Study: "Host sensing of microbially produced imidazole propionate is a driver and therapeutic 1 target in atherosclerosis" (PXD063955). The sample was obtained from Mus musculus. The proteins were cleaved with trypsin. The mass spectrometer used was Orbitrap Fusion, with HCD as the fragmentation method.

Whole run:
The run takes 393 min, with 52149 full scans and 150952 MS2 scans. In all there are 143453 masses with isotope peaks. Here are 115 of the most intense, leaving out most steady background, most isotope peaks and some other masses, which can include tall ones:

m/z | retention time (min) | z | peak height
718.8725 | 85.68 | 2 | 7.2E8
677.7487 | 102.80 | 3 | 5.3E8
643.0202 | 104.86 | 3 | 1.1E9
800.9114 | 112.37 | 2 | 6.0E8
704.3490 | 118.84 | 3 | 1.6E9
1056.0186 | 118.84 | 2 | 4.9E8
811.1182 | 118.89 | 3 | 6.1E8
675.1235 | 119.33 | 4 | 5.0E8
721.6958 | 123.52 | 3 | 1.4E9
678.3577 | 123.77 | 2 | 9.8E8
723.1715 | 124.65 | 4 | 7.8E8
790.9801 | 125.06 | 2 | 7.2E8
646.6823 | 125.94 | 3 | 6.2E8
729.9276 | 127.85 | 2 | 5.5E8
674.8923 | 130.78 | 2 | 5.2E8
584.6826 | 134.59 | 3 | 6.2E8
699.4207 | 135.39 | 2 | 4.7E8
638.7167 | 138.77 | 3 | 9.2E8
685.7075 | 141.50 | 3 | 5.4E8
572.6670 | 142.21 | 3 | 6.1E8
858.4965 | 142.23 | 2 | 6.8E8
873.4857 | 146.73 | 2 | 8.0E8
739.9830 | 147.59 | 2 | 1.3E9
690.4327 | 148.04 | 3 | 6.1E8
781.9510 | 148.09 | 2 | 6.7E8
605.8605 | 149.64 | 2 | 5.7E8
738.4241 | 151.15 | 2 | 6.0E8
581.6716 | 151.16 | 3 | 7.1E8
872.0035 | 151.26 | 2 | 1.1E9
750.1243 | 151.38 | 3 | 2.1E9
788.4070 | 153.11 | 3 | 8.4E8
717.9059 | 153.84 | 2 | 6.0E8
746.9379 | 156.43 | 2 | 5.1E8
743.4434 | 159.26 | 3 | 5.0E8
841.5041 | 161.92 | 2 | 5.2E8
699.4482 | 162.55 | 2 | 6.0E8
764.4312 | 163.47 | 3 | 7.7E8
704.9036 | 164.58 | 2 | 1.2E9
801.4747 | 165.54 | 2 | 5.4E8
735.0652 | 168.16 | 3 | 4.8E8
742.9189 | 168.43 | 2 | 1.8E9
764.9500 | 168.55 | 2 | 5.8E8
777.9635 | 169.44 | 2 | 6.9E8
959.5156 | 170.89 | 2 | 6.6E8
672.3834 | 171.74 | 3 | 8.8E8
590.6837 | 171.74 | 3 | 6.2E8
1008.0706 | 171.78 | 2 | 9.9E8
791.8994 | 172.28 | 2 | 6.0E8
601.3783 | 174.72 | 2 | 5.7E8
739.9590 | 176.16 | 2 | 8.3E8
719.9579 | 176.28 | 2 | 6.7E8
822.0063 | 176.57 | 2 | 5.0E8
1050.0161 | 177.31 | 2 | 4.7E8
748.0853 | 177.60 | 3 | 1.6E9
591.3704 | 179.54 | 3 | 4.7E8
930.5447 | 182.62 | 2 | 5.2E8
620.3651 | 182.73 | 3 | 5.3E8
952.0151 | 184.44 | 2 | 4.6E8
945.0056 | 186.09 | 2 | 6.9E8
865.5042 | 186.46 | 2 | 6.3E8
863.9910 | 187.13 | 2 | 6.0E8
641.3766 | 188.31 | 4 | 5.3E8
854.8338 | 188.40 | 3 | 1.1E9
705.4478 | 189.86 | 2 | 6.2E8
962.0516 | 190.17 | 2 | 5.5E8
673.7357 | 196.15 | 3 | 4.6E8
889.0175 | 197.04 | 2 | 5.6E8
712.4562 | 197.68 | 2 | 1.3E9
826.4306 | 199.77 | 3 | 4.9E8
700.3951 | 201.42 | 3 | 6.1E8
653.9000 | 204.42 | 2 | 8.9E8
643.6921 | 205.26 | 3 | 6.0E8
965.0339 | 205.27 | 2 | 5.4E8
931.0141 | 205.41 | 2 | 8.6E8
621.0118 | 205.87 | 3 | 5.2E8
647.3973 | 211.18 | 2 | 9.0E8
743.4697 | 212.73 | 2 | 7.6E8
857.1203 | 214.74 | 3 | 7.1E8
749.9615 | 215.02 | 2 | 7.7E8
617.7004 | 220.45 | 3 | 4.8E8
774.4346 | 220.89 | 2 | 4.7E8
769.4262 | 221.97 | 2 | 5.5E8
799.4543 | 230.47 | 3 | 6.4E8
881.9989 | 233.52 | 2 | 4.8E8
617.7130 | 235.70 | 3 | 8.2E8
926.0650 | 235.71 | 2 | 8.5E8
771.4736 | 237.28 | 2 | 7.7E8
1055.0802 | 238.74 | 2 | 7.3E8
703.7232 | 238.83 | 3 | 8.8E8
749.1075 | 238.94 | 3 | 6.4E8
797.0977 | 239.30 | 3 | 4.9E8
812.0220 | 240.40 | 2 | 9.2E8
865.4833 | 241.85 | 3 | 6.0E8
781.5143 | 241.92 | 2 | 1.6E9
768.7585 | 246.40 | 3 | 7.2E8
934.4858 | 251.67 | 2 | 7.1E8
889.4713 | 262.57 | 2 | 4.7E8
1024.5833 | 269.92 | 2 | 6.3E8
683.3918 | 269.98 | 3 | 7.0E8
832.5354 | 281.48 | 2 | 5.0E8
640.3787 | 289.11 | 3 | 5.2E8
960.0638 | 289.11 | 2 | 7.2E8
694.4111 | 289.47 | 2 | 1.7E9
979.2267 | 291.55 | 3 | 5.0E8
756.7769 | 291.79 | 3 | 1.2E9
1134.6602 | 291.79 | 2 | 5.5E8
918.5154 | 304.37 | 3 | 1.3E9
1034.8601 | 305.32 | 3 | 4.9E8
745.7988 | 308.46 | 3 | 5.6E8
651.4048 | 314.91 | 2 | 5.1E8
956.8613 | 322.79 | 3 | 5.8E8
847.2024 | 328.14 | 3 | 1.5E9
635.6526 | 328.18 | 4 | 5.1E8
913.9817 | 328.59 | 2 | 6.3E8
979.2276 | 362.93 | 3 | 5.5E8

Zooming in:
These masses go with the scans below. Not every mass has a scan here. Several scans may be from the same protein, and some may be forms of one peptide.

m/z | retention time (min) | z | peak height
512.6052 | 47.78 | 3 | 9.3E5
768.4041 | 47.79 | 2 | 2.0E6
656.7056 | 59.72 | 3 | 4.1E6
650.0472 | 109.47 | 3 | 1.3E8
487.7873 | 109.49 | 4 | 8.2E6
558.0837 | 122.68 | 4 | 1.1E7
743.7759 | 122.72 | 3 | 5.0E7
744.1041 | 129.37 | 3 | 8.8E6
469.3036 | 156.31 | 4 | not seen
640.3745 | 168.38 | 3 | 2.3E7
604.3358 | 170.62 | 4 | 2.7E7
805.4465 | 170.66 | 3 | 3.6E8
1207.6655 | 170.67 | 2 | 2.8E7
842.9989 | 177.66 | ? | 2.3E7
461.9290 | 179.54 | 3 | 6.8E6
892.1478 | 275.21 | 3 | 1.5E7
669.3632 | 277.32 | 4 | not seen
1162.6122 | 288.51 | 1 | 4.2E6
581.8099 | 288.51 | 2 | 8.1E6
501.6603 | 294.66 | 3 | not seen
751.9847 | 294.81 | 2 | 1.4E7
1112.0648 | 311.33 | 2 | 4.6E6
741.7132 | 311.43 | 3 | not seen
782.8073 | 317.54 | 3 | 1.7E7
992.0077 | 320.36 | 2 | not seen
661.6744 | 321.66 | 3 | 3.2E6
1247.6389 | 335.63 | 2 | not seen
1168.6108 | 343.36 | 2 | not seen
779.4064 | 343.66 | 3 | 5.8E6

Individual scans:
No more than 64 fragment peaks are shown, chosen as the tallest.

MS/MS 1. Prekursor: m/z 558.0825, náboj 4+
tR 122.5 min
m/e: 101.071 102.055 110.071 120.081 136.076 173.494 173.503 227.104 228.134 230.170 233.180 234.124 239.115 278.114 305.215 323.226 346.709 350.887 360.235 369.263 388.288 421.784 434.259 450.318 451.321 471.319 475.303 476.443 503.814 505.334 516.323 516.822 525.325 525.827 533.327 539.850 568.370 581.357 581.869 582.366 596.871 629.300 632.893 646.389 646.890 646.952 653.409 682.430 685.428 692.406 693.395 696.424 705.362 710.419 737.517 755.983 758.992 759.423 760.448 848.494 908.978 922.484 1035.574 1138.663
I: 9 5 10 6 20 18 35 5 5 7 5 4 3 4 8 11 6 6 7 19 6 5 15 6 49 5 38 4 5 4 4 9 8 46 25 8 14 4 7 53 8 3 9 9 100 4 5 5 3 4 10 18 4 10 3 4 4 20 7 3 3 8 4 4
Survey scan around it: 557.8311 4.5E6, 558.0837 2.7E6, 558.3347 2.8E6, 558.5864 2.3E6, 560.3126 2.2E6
Possible sequences:
- [+304.2071]-K[+304.2071]PDTIEVQQMK[+304.2071], almost certain
Fragment annotation:
mz,ion
451.321,y1
582.366,y2
710.419,y3
737.517,b1
369.263,b1++
475.303,b3++
525.827,b4++
646.890,b6++
696.424,b7++
760.448,b8++
692.406,y3-H2O
693.395,y3-NH3
516.822,b4-H2O++
228.134,int(VQ)
101.071,imm Q
102.055,imm E
305.215,whole tag

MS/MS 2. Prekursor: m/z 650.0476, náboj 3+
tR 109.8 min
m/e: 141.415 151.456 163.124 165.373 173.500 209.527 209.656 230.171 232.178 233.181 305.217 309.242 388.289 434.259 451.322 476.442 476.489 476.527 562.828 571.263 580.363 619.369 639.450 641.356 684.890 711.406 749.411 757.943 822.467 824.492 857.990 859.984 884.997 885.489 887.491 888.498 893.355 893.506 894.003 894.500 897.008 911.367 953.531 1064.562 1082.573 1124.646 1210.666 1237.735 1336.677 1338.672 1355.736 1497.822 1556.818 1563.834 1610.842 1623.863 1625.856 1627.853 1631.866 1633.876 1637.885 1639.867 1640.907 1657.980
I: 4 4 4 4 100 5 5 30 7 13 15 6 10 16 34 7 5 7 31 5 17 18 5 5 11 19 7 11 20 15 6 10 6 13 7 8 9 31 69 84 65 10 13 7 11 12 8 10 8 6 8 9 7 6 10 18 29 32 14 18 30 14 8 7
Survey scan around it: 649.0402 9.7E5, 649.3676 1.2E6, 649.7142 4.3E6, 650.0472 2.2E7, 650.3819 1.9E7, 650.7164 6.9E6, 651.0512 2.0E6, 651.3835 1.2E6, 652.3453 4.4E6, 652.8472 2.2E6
Possible sequences:
- [+304.2071]-EK[+304.2071]EELMEK[+304.2071], almost certain
Fragment annotation:
mz,ion
451.322,y1
580.363,y2
711.406,y3
824.492,y4
953.531,y5
1082.573,y6
757.943,y7++
434.259,b1
1124.646,b4
562.828,b4++
1237.735,b5
619.369,b5++
684.890,b6++
1497.822,b7
749.411,b7++
1064.562,y6-H2O
305.217,whole tag

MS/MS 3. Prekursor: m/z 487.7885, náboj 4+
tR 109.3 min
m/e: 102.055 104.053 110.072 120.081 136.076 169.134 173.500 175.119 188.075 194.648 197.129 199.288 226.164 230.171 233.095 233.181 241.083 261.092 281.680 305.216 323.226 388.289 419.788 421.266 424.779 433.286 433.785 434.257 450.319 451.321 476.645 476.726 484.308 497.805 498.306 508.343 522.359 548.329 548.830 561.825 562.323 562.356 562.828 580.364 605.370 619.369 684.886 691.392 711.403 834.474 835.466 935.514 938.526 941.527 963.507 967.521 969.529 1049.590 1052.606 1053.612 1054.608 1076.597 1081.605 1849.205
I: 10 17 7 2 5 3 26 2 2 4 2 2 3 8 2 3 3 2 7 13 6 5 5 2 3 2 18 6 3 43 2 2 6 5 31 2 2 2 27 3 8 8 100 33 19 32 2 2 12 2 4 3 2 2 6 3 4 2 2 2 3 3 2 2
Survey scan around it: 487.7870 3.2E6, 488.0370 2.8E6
Same neutral mass as scan 2, at another charge and at about the same time. Shared peaks include scan 2's b1, b4++, b5++, b6++, y1, y2 and y3.
Possible sequences:
- [+304.2071]-EK[+304.2071]EELMEK[+304.2071], almost certain
Fragment annotation:
mz,ion
451.321,y1
226.164,y1++
580.364,y2
711.403,y3
434.257,b1
433.785,b2++
498.306,b3++
562.828,b4++
619.369,b5++
684.886,b6++
562.356,y2-H2O
281.680,y2-H2O++
935.514,y5-H2O
424.779,b2-H2O++
233.095,int(ME-CO)
261.092,int(ME)
691.392,int(K[+304.2071]EE)
102.055,imm E
104.053,imm M
305.216,whole tag

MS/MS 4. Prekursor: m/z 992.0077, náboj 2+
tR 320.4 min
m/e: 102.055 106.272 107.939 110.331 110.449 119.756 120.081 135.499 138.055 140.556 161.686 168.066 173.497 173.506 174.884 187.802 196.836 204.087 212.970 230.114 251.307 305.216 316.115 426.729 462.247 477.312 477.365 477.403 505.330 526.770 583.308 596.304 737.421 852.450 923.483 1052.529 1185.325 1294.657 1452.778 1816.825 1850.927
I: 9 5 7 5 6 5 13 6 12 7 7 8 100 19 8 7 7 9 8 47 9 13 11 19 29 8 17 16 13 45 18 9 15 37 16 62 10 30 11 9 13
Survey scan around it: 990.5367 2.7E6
Possible sequences:
- [+304.2071]-VTTMDAELEFAIQPN, almost certain
Fragment annotation:
mz,ion
230.114,y2
505.330,b2
737.421,b4
852.450,b5
923.483,b6
1052.529,b7
1294.657,b9
316.115,int(DAE)
102.055,imm E
120.081,imm F
305.216,whole tag

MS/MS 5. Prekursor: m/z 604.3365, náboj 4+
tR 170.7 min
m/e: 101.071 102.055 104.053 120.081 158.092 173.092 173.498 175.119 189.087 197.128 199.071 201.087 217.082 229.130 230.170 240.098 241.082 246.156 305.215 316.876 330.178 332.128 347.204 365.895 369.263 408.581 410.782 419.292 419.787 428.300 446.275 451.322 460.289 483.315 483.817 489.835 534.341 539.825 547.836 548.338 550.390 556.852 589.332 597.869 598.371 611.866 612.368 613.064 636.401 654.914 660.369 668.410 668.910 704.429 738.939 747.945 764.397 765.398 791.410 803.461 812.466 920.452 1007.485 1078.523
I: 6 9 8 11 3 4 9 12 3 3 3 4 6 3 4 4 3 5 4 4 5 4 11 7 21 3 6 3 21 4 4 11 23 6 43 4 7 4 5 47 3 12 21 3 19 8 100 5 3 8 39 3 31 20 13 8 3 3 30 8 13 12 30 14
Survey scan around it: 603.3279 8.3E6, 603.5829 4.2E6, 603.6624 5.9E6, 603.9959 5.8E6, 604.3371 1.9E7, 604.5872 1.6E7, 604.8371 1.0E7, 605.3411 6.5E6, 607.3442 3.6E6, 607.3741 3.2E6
Possible sequences:
- [+304.2071]-K[+304.2071]TQEQLASEMAELTAR, almost certain
Fragment annotation:
mz,ion
175.119,y1
246.156,y2
347.204,y3
460.289,y4
589.332,y5
660.369,y6
791.410,y7
920.452,y8
1007.485,y9
1078.523,y10
369.263,b1++
419.787,b2++
483.817,b3++
548.338,b4++
612.368,b5++
668.910,b6++
704.429,b7++
747.945,b8++
812.466,b9++
158.092,y1-NH3
229.130,y2-NH3
330.178,y3-NH3
410.782,b2-H2O++
539.825,b4-NH3++
738.939,b8-H2O++
803.461,b9-H2O++
173.092,int(TA)
189.087,int(SE-CO)
199.071,int(SE-H2O)
201.087,int(AE)
217.082,int(SE)
332.128,int(EMA)
101.071,imm Q
102.055,imm E
104.053,imm M
305.215,whole tag

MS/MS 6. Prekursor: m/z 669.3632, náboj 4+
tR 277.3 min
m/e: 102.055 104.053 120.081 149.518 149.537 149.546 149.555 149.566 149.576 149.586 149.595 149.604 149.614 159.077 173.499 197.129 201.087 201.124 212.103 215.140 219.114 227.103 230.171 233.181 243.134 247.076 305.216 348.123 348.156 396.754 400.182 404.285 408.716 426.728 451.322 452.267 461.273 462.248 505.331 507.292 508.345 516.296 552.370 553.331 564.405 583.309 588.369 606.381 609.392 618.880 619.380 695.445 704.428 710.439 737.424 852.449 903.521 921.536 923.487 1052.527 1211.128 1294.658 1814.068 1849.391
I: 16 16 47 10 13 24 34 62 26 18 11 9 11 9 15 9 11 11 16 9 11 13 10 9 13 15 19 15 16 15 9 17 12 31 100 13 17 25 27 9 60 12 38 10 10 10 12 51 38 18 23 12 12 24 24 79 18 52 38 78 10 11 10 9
Relative to scan 4, this peptide measures about 691.42 Da heavier. The peaks in common include scan 4's b2, b4, b5, b6, b7 and b9. Moved by the same mass: scan 4's y2 to 921.536 (y6 here).
Possible sequences:
- [+304.2071]-VTTMDAELEFAIQPNTTGK[+304.2071], almost certain
Fragment annotation:
mz,ion
451.322,y1
508.345,y2
609.392,y3
710.439,y4
921.536,y6
461.273,y6++
404.285,b1
505.331,b2
606.381,b3
737.424,b4
852.449,b5
923.487,b6
1052.527,b7
1294.658,b9
903.521,y6-H2O
452.267,y6-H2O++
516.296,y7-H2O++
588.369,b3-H2O
159.077,int(TG)
201.087,int(AE)
212.103,int(PN)
215.140,int(EL-CO)
219.114,int(FA)
243.134,int(EL)
247.076,int(MD)
348.123,int(TMD)
348.156,int(EFA)
102.055,imm E
104.053,imm M
120.081,imm F
305.216,whole tag

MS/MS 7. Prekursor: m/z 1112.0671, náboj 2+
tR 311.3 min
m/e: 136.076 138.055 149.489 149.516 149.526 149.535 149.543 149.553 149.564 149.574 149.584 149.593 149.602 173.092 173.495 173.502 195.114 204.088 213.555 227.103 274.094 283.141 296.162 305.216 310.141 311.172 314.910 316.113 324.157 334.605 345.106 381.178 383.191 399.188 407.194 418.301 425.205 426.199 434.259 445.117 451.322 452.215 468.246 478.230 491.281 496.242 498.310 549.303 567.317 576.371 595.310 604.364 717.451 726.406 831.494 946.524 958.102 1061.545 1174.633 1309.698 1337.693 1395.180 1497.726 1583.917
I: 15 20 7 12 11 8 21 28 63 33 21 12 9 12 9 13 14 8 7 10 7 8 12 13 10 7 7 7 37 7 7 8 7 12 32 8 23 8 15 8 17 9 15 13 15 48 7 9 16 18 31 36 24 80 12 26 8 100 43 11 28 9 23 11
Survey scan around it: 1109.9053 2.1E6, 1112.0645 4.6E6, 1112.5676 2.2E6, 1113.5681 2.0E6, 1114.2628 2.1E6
Possible sequences:
- [+304.2071]-EGILNDDIYC[+57.0215]PPETAVL, almost certain
Fragment annotation:
mz,ion
726.406,y7
434.259,b1
491.281,b2
604.364,b3
717.451,b4
831.494,b5
946.524,b6
1061.545,b7
1174.633,b8
1337.693,b9
1497.726,b10
576.371,a3
1309.698,a9
324.157,int(PPE)
345.106,int(NDD)
399.188,int(PETA)
425.205,int(PPET)
496.242,int(PPETA)
595.310,int(PPETAV)
136.076,imm Y
305.216,whole tag

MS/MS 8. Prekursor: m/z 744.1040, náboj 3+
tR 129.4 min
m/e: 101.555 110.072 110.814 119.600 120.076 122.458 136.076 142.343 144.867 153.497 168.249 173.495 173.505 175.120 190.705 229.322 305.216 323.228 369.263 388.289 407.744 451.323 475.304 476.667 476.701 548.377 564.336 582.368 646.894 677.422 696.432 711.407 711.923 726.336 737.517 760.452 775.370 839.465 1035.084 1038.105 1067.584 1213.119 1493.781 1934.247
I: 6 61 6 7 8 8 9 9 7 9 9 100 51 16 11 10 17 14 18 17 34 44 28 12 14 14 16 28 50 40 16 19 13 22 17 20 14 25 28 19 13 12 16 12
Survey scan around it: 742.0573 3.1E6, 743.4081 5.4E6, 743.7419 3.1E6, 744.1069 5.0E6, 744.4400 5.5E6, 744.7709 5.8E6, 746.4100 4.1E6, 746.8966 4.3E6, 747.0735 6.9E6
Compared with scan 1, this peptide measures about 0.99 Da heavier. The peaks in common include scan 1's b1, b1++, b3++, b6++, b7++, b8++, y1 and y2. Shifted by that mass: that scan's y3 to 711.407.
Possible sequences:
- [+304.2071]-K[+304.2071]PDTIEVQQ[+0.9840]MK[+304.2071], almost certain
Fragment annotation:
mz,ion
451.323,y1
582.368,y2
711.407,y3
839.465,y4
1067.584,y6
1493.781,y10
737.517,b1
369.263,b1++
475.304,b3++
646.894,b6++
696.432,b7++
760.452,b8++
305.216,whole tag

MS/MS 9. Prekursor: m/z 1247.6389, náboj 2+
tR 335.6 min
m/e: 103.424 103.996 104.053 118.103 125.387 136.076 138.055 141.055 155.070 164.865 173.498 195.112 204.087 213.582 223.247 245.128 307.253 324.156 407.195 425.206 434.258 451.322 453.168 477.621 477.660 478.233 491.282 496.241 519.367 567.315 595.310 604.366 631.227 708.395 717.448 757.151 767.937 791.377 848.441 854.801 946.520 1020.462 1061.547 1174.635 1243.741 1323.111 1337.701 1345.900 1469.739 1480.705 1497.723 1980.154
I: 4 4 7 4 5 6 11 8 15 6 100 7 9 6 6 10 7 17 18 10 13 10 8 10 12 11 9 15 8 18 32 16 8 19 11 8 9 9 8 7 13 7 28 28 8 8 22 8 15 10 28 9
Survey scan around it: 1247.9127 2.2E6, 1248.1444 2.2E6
Relative to scan 7, this peptide measures about 271.14 Da heavier. Recurring here: that scan's b2, b3, b4, b6, b7, b8, b9 and b10.
Possible sequences:
- [+304.2071]-EGILNDDIYC[+57.0215]PPETAVLLAS, highly likely
Fragment annotation:
mz,ion
434.258,b1
491.282,b2
604.366,b3
717.448,b4
946.520,b6
1061.547,b7
1174.635,b8
1337.701,b9
1497.723,b10
1480.705,b10-NH3
1469.739,a10
324.156,int(PPE)
425.206,int(PPET)
496.241,int(PPETA)
595.310,int(PPETAV)
136.076,imm Y

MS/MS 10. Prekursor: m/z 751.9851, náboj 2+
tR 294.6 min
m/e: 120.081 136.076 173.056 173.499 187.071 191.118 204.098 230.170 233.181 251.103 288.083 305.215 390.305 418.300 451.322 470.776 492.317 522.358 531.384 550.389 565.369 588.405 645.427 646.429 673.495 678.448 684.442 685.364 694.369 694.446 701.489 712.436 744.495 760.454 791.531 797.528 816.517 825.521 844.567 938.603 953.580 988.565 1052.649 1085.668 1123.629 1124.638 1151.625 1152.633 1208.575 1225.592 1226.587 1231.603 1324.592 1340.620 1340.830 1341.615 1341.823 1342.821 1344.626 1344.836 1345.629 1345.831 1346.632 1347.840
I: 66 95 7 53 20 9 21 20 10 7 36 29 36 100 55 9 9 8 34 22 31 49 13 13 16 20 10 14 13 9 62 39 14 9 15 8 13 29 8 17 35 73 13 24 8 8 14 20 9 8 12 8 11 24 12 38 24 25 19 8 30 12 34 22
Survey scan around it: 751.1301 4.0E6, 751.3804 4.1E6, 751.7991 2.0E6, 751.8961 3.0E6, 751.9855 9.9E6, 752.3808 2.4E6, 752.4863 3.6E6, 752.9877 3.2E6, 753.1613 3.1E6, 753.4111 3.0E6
Possible sequences:
- [+304.2071]-LFFLQVK[+304.2071], almost certain
Fragment annotation:
mz,ion
451.322,y1
550.389,y2
678.448,y3
791.531,y4
938.603,y5
1085.668,y6
418.300,b1
565.369,b2
712.436,b3
825.521,b4
953.580,b5
1052.649,b6
390.305,a1
684.442,a3
797.528,a4
120.081,imm F
305.215,whole tag

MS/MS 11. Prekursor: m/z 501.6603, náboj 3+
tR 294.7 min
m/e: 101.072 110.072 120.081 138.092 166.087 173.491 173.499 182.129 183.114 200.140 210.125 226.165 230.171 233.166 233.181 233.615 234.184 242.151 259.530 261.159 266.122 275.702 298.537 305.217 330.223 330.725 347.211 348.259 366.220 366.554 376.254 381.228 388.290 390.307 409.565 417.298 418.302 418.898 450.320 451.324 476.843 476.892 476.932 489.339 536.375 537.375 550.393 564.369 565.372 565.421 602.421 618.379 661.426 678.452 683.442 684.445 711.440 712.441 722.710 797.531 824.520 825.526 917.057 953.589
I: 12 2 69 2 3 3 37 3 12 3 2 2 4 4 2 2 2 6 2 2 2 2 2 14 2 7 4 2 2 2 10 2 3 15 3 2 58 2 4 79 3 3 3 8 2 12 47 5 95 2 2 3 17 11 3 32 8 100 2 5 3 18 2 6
The same neutral mass as scan 10, in a different charge state and at about the same time. The peaks in common include that scan's b1, b2, b3, b4, b5, y1, y2 and y3.
Possible sequences:
- [+304.2071]-LFFLQVK[+304.2071], almost certain
Fragment annotation:
mz,ion
451.324,y1
226.165,y1++
550.393,y2
275.702,y2++
678.452,y3
418.302,b1
565.372,b2
712.441,b3
825.526,b4
953.589,b5
661.426,y3-NH3
390.307,a1
537.375,a2
684.445,a3
797.531,a4
242.151,int(LQ)
101.072,imm Q
120.081,imm F
305.217,whole tag

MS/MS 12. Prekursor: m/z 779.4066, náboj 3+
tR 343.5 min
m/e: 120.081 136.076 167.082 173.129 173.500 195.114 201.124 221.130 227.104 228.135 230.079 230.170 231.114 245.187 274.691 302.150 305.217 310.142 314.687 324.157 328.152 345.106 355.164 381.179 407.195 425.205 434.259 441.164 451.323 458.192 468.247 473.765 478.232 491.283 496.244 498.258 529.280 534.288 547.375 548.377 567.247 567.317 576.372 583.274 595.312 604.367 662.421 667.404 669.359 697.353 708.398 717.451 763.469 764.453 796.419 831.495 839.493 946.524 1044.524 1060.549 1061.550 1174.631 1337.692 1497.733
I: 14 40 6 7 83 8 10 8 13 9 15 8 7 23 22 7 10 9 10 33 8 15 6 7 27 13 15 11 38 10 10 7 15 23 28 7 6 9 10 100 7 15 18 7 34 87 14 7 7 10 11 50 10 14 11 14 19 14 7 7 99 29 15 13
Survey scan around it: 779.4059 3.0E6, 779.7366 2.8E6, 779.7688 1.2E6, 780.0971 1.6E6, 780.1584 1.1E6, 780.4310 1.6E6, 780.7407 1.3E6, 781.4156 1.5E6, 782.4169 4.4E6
Compared with scan 7, the neutral mass is about 113.08 Da heavier. Shared peaks include that scan's b3, b4, b5, b6, b7, b8, b9 and b10. Moved by the same mass: that scan's y7 to 839.493 (y8 here).
Possible sequences:
- [+304.2071]-EGILNDDIYC[+57.0215]PPETAVLL, almost certain
Fragment annotation:
mz,ion
245.187,y2
839.493,y8
434.259,b1
491.283,b2
604.367,b3
717.451,b4
831.495,b5
946.524,b6
1061.550,b7
1174.631,b8
1337.692,b9
1497.733,b10
1044.524,b7-NH3
576.372,a3
310.142,int(PET-H2O)
324.157,int(PPE)
328.152,int(PET)
345.106,int(NDD)
425.205,int(PPET)
458.192,int(LNDD)
496.244,int(PPETA)
498.258,int(PETAV)
595.312,int(PPETAV)
136.076,imm Y
305.217,whole tag

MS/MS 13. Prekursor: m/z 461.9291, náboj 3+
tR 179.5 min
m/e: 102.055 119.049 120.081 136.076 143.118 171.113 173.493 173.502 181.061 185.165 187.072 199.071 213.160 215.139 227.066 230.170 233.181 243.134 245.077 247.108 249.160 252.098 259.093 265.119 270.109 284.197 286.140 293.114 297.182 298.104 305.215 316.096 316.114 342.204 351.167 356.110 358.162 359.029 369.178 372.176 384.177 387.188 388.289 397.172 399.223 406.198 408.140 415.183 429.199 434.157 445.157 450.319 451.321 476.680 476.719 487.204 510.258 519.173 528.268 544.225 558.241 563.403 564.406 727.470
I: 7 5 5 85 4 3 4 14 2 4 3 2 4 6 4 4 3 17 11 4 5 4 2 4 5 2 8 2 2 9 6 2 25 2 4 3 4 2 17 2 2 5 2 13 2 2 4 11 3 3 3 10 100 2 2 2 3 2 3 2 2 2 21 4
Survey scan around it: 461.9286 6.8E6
Possible sequences:
- EDAVLEYLK[+304.2071], almost certain
Fragment annotation:
mz,ion
451.321,y1
564.406,y2
727.470,y3
245.077,b2
316.114,b3
415.183,b4
528.268,b5
227.066,b2-H2O
298.104,b3-H2O
397.172,b4-H2O
510.258,b5-H2O
102.055,a1
387.188,a4
143.118,int(AV-CO)
171.113,int(AV)
185.165,int(VL-CO)
187.072,int(DA)
213.160,int(VL)
215.139,int(LE-CO)
243.134,int(LE)
265.119,int(EY-CO)
284.197,int(AVL)
286.140,int(DAV)
293.114,int(EY)
342.204,int(VLE)
399.223,int(DAVL)
406.198,int(LEY)
136.076,imm Y
305.215,whole tag

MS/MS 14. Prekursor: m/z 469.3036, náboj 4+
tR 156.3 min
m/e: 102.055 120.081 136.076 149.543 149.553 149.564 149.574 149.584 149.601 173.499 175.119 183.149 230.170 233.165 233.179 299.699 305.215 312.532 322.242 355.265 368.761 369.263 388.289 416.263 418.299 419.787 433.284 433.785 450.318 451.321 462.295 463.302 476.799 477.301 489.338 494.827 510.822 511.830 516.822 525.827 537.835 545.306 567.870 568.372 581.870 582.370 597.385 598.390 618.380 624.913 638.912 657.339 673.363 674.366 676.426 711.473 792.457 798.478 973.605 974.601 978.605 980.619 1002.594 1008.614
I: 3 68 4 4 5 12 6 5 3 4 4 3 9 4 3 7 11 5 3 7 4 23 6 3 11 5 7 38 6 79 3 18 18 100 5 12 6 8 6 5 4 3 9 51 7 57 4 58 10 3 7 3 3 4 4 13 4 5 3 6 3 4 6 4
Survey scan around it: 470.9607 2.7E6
Possible sequences:
- [+304.2071]-K[+304.2071]ESPLLFK[+304.2071], almost certain
Fragment annotation:
mz,ion
451.321,y1
598.390,y2
299.699,y2++
711.473,y3
369.263,b1++
433.785,b2++
477.301,b3++
525.827,b4++
582.370,b5++
638.912,b6++
516.822,b4-H2O++
102.055,imm E
120.081,imm F
305.215,whole tag

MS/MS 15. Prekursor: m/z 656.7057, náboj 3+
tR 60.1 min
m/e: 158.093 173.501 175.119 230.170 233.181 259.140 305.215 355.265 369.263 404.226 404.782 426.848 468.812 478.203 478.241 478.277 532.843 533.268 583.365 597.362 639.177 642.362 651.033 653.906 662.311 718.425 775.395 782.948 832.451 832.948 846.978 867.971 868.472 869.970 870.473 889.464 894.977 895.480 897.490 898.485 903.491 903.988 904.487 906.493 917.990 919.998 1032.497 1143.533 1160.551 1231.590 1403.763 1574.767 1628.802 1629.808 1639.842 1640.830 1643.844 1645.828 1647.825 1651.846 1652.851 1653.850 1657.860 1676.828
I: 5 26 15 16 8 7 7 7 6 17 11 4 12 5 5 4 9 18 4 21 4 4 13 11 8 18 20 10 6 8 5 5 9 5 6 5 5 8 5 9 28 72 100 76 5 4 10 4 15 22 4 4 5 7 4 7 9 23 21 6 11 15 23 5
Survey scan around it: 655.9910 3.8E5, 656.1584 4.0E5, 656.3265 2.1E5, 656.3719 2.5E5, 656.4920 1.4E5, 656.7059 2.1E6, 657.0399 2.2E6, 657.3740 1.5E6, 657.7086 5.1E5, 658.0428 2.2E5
Possible sequences:
- [+304.2071]-K[+304.2071]AQQELEEQTR, almost certain
Fragment annotation:
mz,ion
175.119,y1
404.226,y3
533.268,y4
662.311,y5
775.395,y6
1032.497,y8
1160.551,y9
1231.590,y10
369.263,b1++
404.782,b2++
468.812,b3++
532.843,b4++
597.362,b5++
653.906,b6++
718.425,b7++
782.948,b8++
846.978,b9++
158.093,y1-NH3
259.140,y2-NH3
1143.533,y9-NH3
651.033,precursor-NH3+++
305.215,whole tag

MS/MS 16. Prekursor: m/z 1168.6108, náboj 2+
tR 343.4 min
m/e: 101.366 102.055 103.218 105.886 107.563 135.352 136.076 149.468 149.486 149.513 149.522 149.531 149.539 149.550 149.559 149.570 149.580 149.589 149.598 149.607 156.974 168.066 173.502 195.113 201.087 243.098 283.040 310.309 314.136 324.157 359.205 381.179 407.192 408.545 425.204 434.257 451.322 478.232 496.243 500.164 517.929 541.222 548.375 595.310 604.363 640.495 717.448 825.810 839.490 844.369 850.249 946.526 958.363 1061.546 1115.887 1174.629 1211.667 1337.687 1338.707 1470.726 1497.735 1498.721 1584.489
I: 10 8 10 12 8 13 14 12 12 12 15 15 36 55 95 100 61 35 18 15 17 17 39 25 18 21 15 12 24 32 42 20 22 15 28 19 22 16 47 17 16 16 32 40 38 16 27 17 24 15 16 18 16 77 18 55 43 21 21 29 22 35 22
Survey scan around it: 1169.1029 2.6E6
Same neutral mass as scan 12, at another charge and at about the same time. Shared peaks include that scan's b3, b4, b6, b7, b8, b9, b10 and y8.
Possible sequences:
- [+304.2071]-EGILNDDIYC[+57.0215]PPETAVLL, highly likely
Fragment annotation:
mz,ion
839.490,y8
434.257,b1
604.363,b3
717.448,b4
946.526,b6
1061.546,b7
1174.629,b8
1337.687,b9
1497.735,b10
102.055,imm E
136.076,imm Y

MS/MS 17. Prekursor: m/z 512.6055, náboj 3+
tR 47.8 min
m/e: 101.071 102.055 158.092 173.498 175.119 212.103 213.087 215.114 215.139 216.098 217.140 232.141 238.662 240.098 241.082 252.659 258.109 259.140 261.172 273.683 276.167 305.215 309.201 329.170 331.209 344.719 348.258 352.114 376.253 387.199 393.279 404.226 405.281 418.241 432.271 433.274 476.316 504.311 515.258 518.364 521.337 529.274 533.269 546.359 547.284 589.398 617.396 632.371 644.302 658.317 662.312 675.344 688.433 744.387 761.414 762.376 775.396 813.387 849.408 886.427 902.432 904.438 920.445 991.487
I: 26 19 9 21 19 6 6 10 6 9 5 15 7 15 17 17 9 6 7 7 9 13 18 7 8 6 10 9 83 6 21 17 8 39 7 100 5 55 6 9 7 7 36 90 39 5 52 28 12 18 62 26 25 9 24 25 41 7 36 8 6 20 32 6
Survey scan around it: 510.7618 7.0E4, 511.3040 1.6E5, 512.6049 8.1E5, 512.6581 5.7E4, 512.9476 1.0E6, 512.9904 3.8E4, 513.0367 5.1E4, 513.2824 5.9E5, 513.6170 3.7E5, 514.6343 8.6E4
Relative to scan 15, the neutral mass is about 432.30 Da lighter. The peaks in common include that scan's y1, y3, y4, y5 and y6.
Possible sequences:
- [+304.2071]-AQQELEEQTR, almost certain
Fragment annotation:
mz,ion
175.119,y1
276.167,y2
404.226,y3
533.269,y4
662.312,y5
775.396,y6
904.438,y7
376.253,b1
504.311,b2
632.371,b3
761.414,b4
158.092,y1-NH3
259.140,y2-NH3
387.199,y3-NH3
515.258,y4-H2O
644.302,y5-H2O
886.427,y7-H2O
744.387,b4-NH3
348.258,a1
476.316,a2
101.071,imm Q
102.055,imm E
305.215,whole tag
Likely co-fragmented peptide: [+304.2071]-QIAASSQESVGR (3+), giving y2 232.141, y3 331.209, y4 418.241, b2 546.359, y5 547.284, b3 617.396, y6 675.344, b4 688.433, y7 762.376, y8 849.408, y9 920.445, y10 991.487

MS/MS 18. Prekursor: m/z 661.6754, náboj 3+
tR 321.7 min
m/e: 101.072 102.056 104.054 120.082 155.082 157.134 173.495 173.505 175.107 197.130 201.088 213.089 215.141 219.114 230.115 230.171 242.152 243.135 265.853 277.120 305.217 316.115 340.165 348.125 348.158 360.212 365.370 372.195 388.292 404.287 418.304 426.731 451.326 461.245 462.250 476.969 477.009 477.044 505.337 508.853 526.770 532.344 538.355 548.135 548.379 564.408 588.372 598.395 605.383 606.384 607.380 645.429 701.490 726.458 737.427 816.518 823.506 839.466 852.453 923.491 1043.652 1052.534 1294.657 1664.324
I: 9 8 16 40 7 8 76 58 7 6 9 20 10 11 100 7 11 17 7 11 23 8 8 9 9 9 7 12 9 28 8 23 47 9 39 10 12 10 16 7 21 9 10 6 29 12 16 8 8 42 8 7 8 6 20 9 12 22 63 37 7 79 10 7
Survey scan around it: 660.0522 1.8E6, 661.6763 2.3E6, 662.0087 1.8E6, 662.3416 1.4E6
The same neutral mass as scan 4, at another charge. Recurring here: scan 4's b2, b4, b5, b6, b7, b9 and y2.
Possible sequences:
- [+304.2071]-VTTMDAELEFAIQPN, almost certain
Fragment annotation:
mz,ion
230.115,y2
404.287,b1
505.337,b2
606.384,b3
737.427,b4
852.453,b5
923.491,b6
1052.534,b7
1294.657,b9
213.089,y2-NH3
340.165,y3-H2O
588.372,b3-H2O
201.088,int(AE)
215.141,int(EL-CO)
219.114,int(FA)
242.152,int(IQ)
243.135,int(EL)
277.120,int(EF)
316.115,int(DAE)
348.125,int(TMD)
348.158,int(EFA)
461.245,int(LEFA)
101.072,imm Q
102.056,imm E
104.054,imm M
120.082,imm F
305.217,whole tag

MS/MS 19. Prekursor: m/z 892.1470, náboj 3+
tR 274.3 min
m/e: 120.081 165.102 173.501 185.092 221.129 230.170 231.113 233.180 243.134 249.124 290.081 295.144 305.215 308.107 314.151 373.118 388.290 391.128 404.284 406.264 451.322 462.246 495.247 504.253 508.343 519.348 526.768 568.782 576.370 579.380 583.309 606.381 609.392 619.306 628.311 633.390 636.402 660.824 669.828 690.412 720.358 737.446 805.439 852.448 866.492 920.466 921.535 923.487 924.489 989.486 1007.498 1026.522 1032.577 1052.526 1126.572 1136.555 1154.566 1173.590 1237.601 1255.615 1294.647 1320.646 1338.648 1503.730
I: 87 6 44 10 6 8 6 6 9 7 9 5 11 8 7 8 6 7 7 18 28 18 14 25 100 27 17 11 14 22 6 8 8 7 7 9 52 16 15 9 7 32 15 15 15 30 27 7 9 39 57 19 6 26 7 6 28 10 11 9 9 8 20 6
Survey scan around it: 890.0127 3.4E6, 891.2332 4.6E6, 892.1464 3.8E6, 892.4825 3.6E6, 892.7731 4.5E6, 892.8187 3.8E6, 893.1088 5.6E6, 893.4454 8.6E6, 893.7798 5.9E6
Same neutral mass as scan 6, in a different charge state, but 3 min earlier. Recurring here: that scan's b5, b6, b7, b9, y1, y2, y3 and y6.
Possible sequences:
- [+304.2071]-VTTMDAELEFAIQPNTTGK[+304.2071], almost certain
Fragment annotation:
mz,ion
451.322,y1
508.343,y2
609.392,y3
921.535,y6
404.284,b1
606.381,b3
852.448,b5
923.487,b6
1052.526,b7
1294.647,b9
1032.577,y7-NH3
1026.522,y16-NH3++
120.081,imm F
305.215,whole tag
924.489,b6 M+1

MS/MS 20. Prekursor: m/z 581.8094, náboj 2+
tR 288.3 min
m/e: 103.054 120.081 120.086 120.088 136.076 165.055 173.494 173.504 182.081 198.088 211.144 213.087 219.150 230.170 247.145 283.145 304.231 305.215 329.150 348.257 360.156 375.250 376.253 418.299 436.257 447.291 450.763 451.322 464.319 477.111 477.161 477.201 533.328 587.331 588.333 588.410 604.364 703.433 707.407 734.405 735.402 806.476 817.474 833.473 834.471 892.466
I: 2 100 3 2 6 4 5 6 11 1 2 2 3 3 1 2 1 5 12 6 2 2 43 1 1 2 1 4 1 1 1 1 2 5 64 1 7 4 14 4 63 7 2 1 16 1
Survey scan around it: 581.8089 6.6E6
Possible sequences:
- [+304.2071]-APDFVFY, highly likely
Fragment annotation:
mz,ion
182.081,y1
329.150,y2
376.253,b1
588.333,b3
735.402,b4
834.471,b5
348.257,a1
707.407,a4
806.476,a5
213.087,int(PD)
219.150,int(FV-CO)
247.145,int(FV)
360.156,int(PDF)
120.081,imm F
136.076,imm Y
305.215,whole tag

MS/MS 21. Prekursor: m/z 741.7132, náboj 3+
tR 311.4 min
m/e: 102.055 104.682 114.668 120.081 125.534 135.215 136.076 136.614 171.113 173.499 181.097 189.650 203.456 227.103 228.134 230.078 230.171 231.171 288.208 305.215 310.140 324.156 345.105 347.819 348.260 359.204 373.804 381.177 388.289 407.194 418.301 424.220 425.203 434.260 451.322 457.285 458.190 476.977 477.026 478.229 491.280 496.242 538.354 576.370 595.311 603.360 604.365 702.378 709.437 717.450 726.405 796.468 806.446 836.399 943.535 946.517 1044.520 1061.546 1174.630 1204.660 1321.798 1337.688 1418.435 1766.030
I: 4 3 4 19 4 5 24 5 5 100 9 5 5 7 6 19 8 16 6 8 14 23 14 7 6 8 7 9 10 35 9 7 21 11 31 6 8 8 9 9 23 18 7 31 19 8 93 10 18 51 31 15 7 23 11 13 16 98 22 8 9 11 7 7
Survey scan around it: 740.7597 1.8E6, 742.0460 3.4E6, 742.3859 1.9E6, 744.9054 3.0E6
The same neutral mass as scan 7, at another charge and at about the same time. Recurring here: that scan's b2, b3, b4, b6, b7, b8, b9 and y7.
Possible sequences:
- [+304.2071]-EGILNDDIYC[+57.0215]PPETAVL, almost certain
Fragment annotation:
mz,ion
231.171,y2
726.405,y7
434.260,b1
491.280,b2
604.365,b3
717.450,b4
946.517,b6
1061.546,b7
1174.630,b8
1337.688,b9
1044.520,b7-NH3
576.370,a3
171.113,int(GI)
227.103,int(PE)
228.134,int(LN)
230.078,int(ND)
324.156,int(PPE)
345.105,int(NDD)
425.203,int(PPET)
458.190,int(LNDD)
496.242,int(PPETA)
595.311,int(PPETAV)
102.055,imm E
136.076,imm Y
305.215,whole tag

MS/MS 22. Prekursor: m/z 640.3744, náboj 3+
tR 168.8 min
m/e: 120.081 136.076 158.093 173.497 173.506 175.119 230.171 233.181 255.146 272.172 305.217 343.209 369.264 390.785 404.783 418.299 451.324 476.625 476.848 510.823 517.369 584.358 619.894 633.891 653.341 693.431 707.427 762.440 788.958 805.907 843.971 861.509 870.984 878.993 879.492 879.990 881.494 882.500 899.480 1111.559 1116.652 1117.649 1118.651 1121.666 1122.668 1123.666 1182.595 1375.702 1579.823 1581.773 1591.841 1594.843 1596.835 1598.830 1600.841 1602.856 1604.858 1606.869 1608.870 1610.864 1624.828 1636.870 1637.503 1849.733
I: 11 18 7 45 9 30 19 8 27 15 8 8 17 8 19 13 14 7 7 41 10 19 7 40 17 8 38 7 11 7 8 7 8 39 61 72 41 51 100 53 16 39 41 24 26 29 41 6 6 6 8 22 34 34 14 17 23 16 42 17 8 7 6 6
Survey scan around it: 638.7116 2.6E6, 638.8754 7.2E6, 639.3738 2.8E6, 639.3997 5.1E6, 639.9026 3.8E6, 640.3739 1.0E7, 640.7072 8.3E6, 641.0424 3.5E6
Possible sequences:
- [+304.2071]-K[+304.2071]APDFVFYAPR, almost certain
Fragment annotation:
mz,ion
175.119,y1
272.172,y2
343.209,y3
653.341,y5
899.480,y7
1111.559,y9
1182.595,y10
369.264,b1++
404.783,b2++
510.823,b4++
584.358,b5++
633.891,b6++
707.427,b7++
788.958,b8++
158.093,y1-NH3
255.146,y2-NH3
120.081,imm F
136.076,imm Y
305.217,whole tag

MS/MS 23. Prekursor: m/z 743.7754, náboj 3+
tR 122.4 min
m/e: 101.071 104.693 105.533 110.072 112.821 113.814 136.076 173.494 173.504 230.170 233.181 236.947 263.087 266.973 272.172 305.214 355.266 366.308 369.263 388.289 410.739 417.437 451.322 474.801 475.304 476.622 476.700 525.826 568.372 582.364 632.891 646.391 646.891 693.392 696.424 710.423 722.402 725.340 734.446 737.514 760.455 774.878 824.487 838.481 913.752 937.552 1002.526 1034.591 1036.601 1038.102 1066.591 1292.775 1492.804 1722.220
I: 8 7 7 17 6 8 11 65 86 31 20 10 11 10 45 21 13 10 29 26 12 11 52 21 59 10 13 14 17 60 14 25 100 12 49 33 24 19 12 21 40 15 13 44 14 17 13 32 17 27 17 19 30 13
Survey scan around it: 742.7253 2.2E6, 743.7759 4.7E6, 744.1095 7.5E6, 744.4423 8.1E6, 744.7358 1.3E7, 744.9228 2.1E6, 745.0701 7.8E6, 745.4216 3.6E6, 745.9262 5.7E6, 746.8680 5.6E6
The same neutral mass as scan 1, in a different charge state and at about the same time. Shared peaks include scan 1's b3++, b4++, b6++, b7++, b8++, y1, y2 and y3.
Possible sequences:
- [+304.2071]-K[+304.2071]PDTIEVQQMK[+304.2071], almost certain
Fragment annotation:
mz,ion
451.322,y1
582.364,y2
710.423,y3
838.481,y4
937.552,y5
1066.591,y6
1492.804,y10
737.514,b1
369.263,b1++
475.304,b3++
525.826,b4++
1292.775,b6
646.891,b6++
696.424,b7++
760.455,b8++
824.487,b9++
693.392,y3-NH3
101.071,imm Q
305.214,whole tag

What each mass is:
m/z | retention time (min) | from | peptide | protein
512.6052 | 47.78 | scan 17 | [+304.2071]-AQQELEEQTR | Msn
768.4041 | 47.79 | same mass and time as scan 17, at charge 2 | [+304.2071]-AQQELEEQTR | Msn
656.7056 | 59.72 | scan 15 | [+304.2071]-K[+304.2071]AQQELEEQTR | Msn
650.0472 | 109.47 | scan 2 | [+304.2071]-EK[+304.2071]EELMEK[+304.2071] | Msn
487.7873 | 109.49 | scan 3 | [+304.2071]-EK[+304.2071]EELMEK[+304.2071] | Msn
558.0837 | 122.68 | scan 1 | [+304.2071]-K[+304.2071]PDTIEVQQMK[+304.2071] | Msn (or a close relative)
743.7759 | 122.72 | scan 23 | [+304.2071]-K[+304.2071]PDTIEVQQMK[+304.2071] | Msn (or a close relative)
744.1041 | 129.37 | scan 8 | [+304.2071]-K[+304.2071]PDTIEVQQ[+0.9840]MK[+304.2071] | Msn (or a close relative)
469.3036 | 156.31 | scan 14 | [+304.2071]-K[+304.2071]ESPLLFK[+304.2071] | Msn
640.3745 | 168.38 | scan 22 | [+304.2071]-K[+304.2071]APDFVFYAPR | Msn (or a close relative)
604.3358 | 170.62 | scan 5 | [+304.2071]-K[+304.2071]TQEQLASEMAELTAR | Msn
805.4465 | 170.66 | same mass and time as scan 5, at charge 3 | [+304.2071]-K[+304.2071]TQEQLASEMAELTAR | Msn
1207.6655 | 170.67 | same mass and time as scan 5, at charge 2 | [+304.2071]-K[+304.2071]TQEQLASEMAELTAR | Msn
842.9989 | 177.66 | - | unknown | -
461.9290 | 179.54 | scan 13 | EDAVLEYLK[+304.2071] | Msn
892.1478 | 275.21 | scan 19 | [+304.2071]-VTTMDAELEFAIQPNTTGK[+304.2071] | Msn (or a close relative)
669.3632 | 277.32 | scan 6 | [+304.2071]-VTTMDAELEFAIQPNTTGK[+304.2071] | Msn (or a close relative)
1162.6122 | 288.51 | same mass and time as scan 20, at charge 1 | [+304.2071]-APDFVFY | Msn (or a close relative)
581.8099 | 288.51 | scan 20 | [+304.2071]-APDFVFY | Msn (or a close relative)
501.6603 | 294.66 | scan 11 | [+304.2071]-LFFLQVK[+304.2071] | Msn (or a close relative)
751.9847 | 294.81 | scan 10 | [+304.2071]-LFFLQVK[+304.2071] | Msn (or a close relative)
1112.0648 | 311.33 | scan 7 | [+304.2071]-EGILNDDIYC[+57.0215]PPETAVL | Msn
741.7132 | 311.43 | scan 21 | [+304.2071]-EGILNDDIYC[+57.0215]PPETAVL | Msn
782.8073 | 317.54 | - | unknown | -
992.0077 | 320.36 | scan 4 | [+304.2071]-VTTMDAELEFAIQPN | Msn (or a close relative)
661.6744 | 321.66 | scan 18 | [+304.2071]-VTTMDAELEFAIQPN | Msn (or a close relative)
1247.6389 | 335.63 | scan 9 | [+304.2071]-EGILNDDIYC[+57.0215]PPETAVLLAS | Msn
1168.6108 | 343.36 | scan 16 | [+304.2071]-EGILNDDIYC[+57.0215]PPETAVLL | Msn
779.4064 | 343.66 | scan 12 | [+304.2071]-EGILNDDIYC[+57.0215]PPETAVLL | Msn

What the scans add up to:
- Scans 1, 2, 3, 4, 5, 6, 7, 8, 9, 10, 11, 12, 13, 14, 15, 16, 17, 18, 19, 20, 21, 22 and 23: 15 peptides of Moesin (Msn, P26041). These scans cover residues 9-27, 72-79, 101-127, 185-193, 263-273, 296-306, 343-350, 360-370 and 412-427 of its 577 residues. 6 of the peptides could also come from a close relative.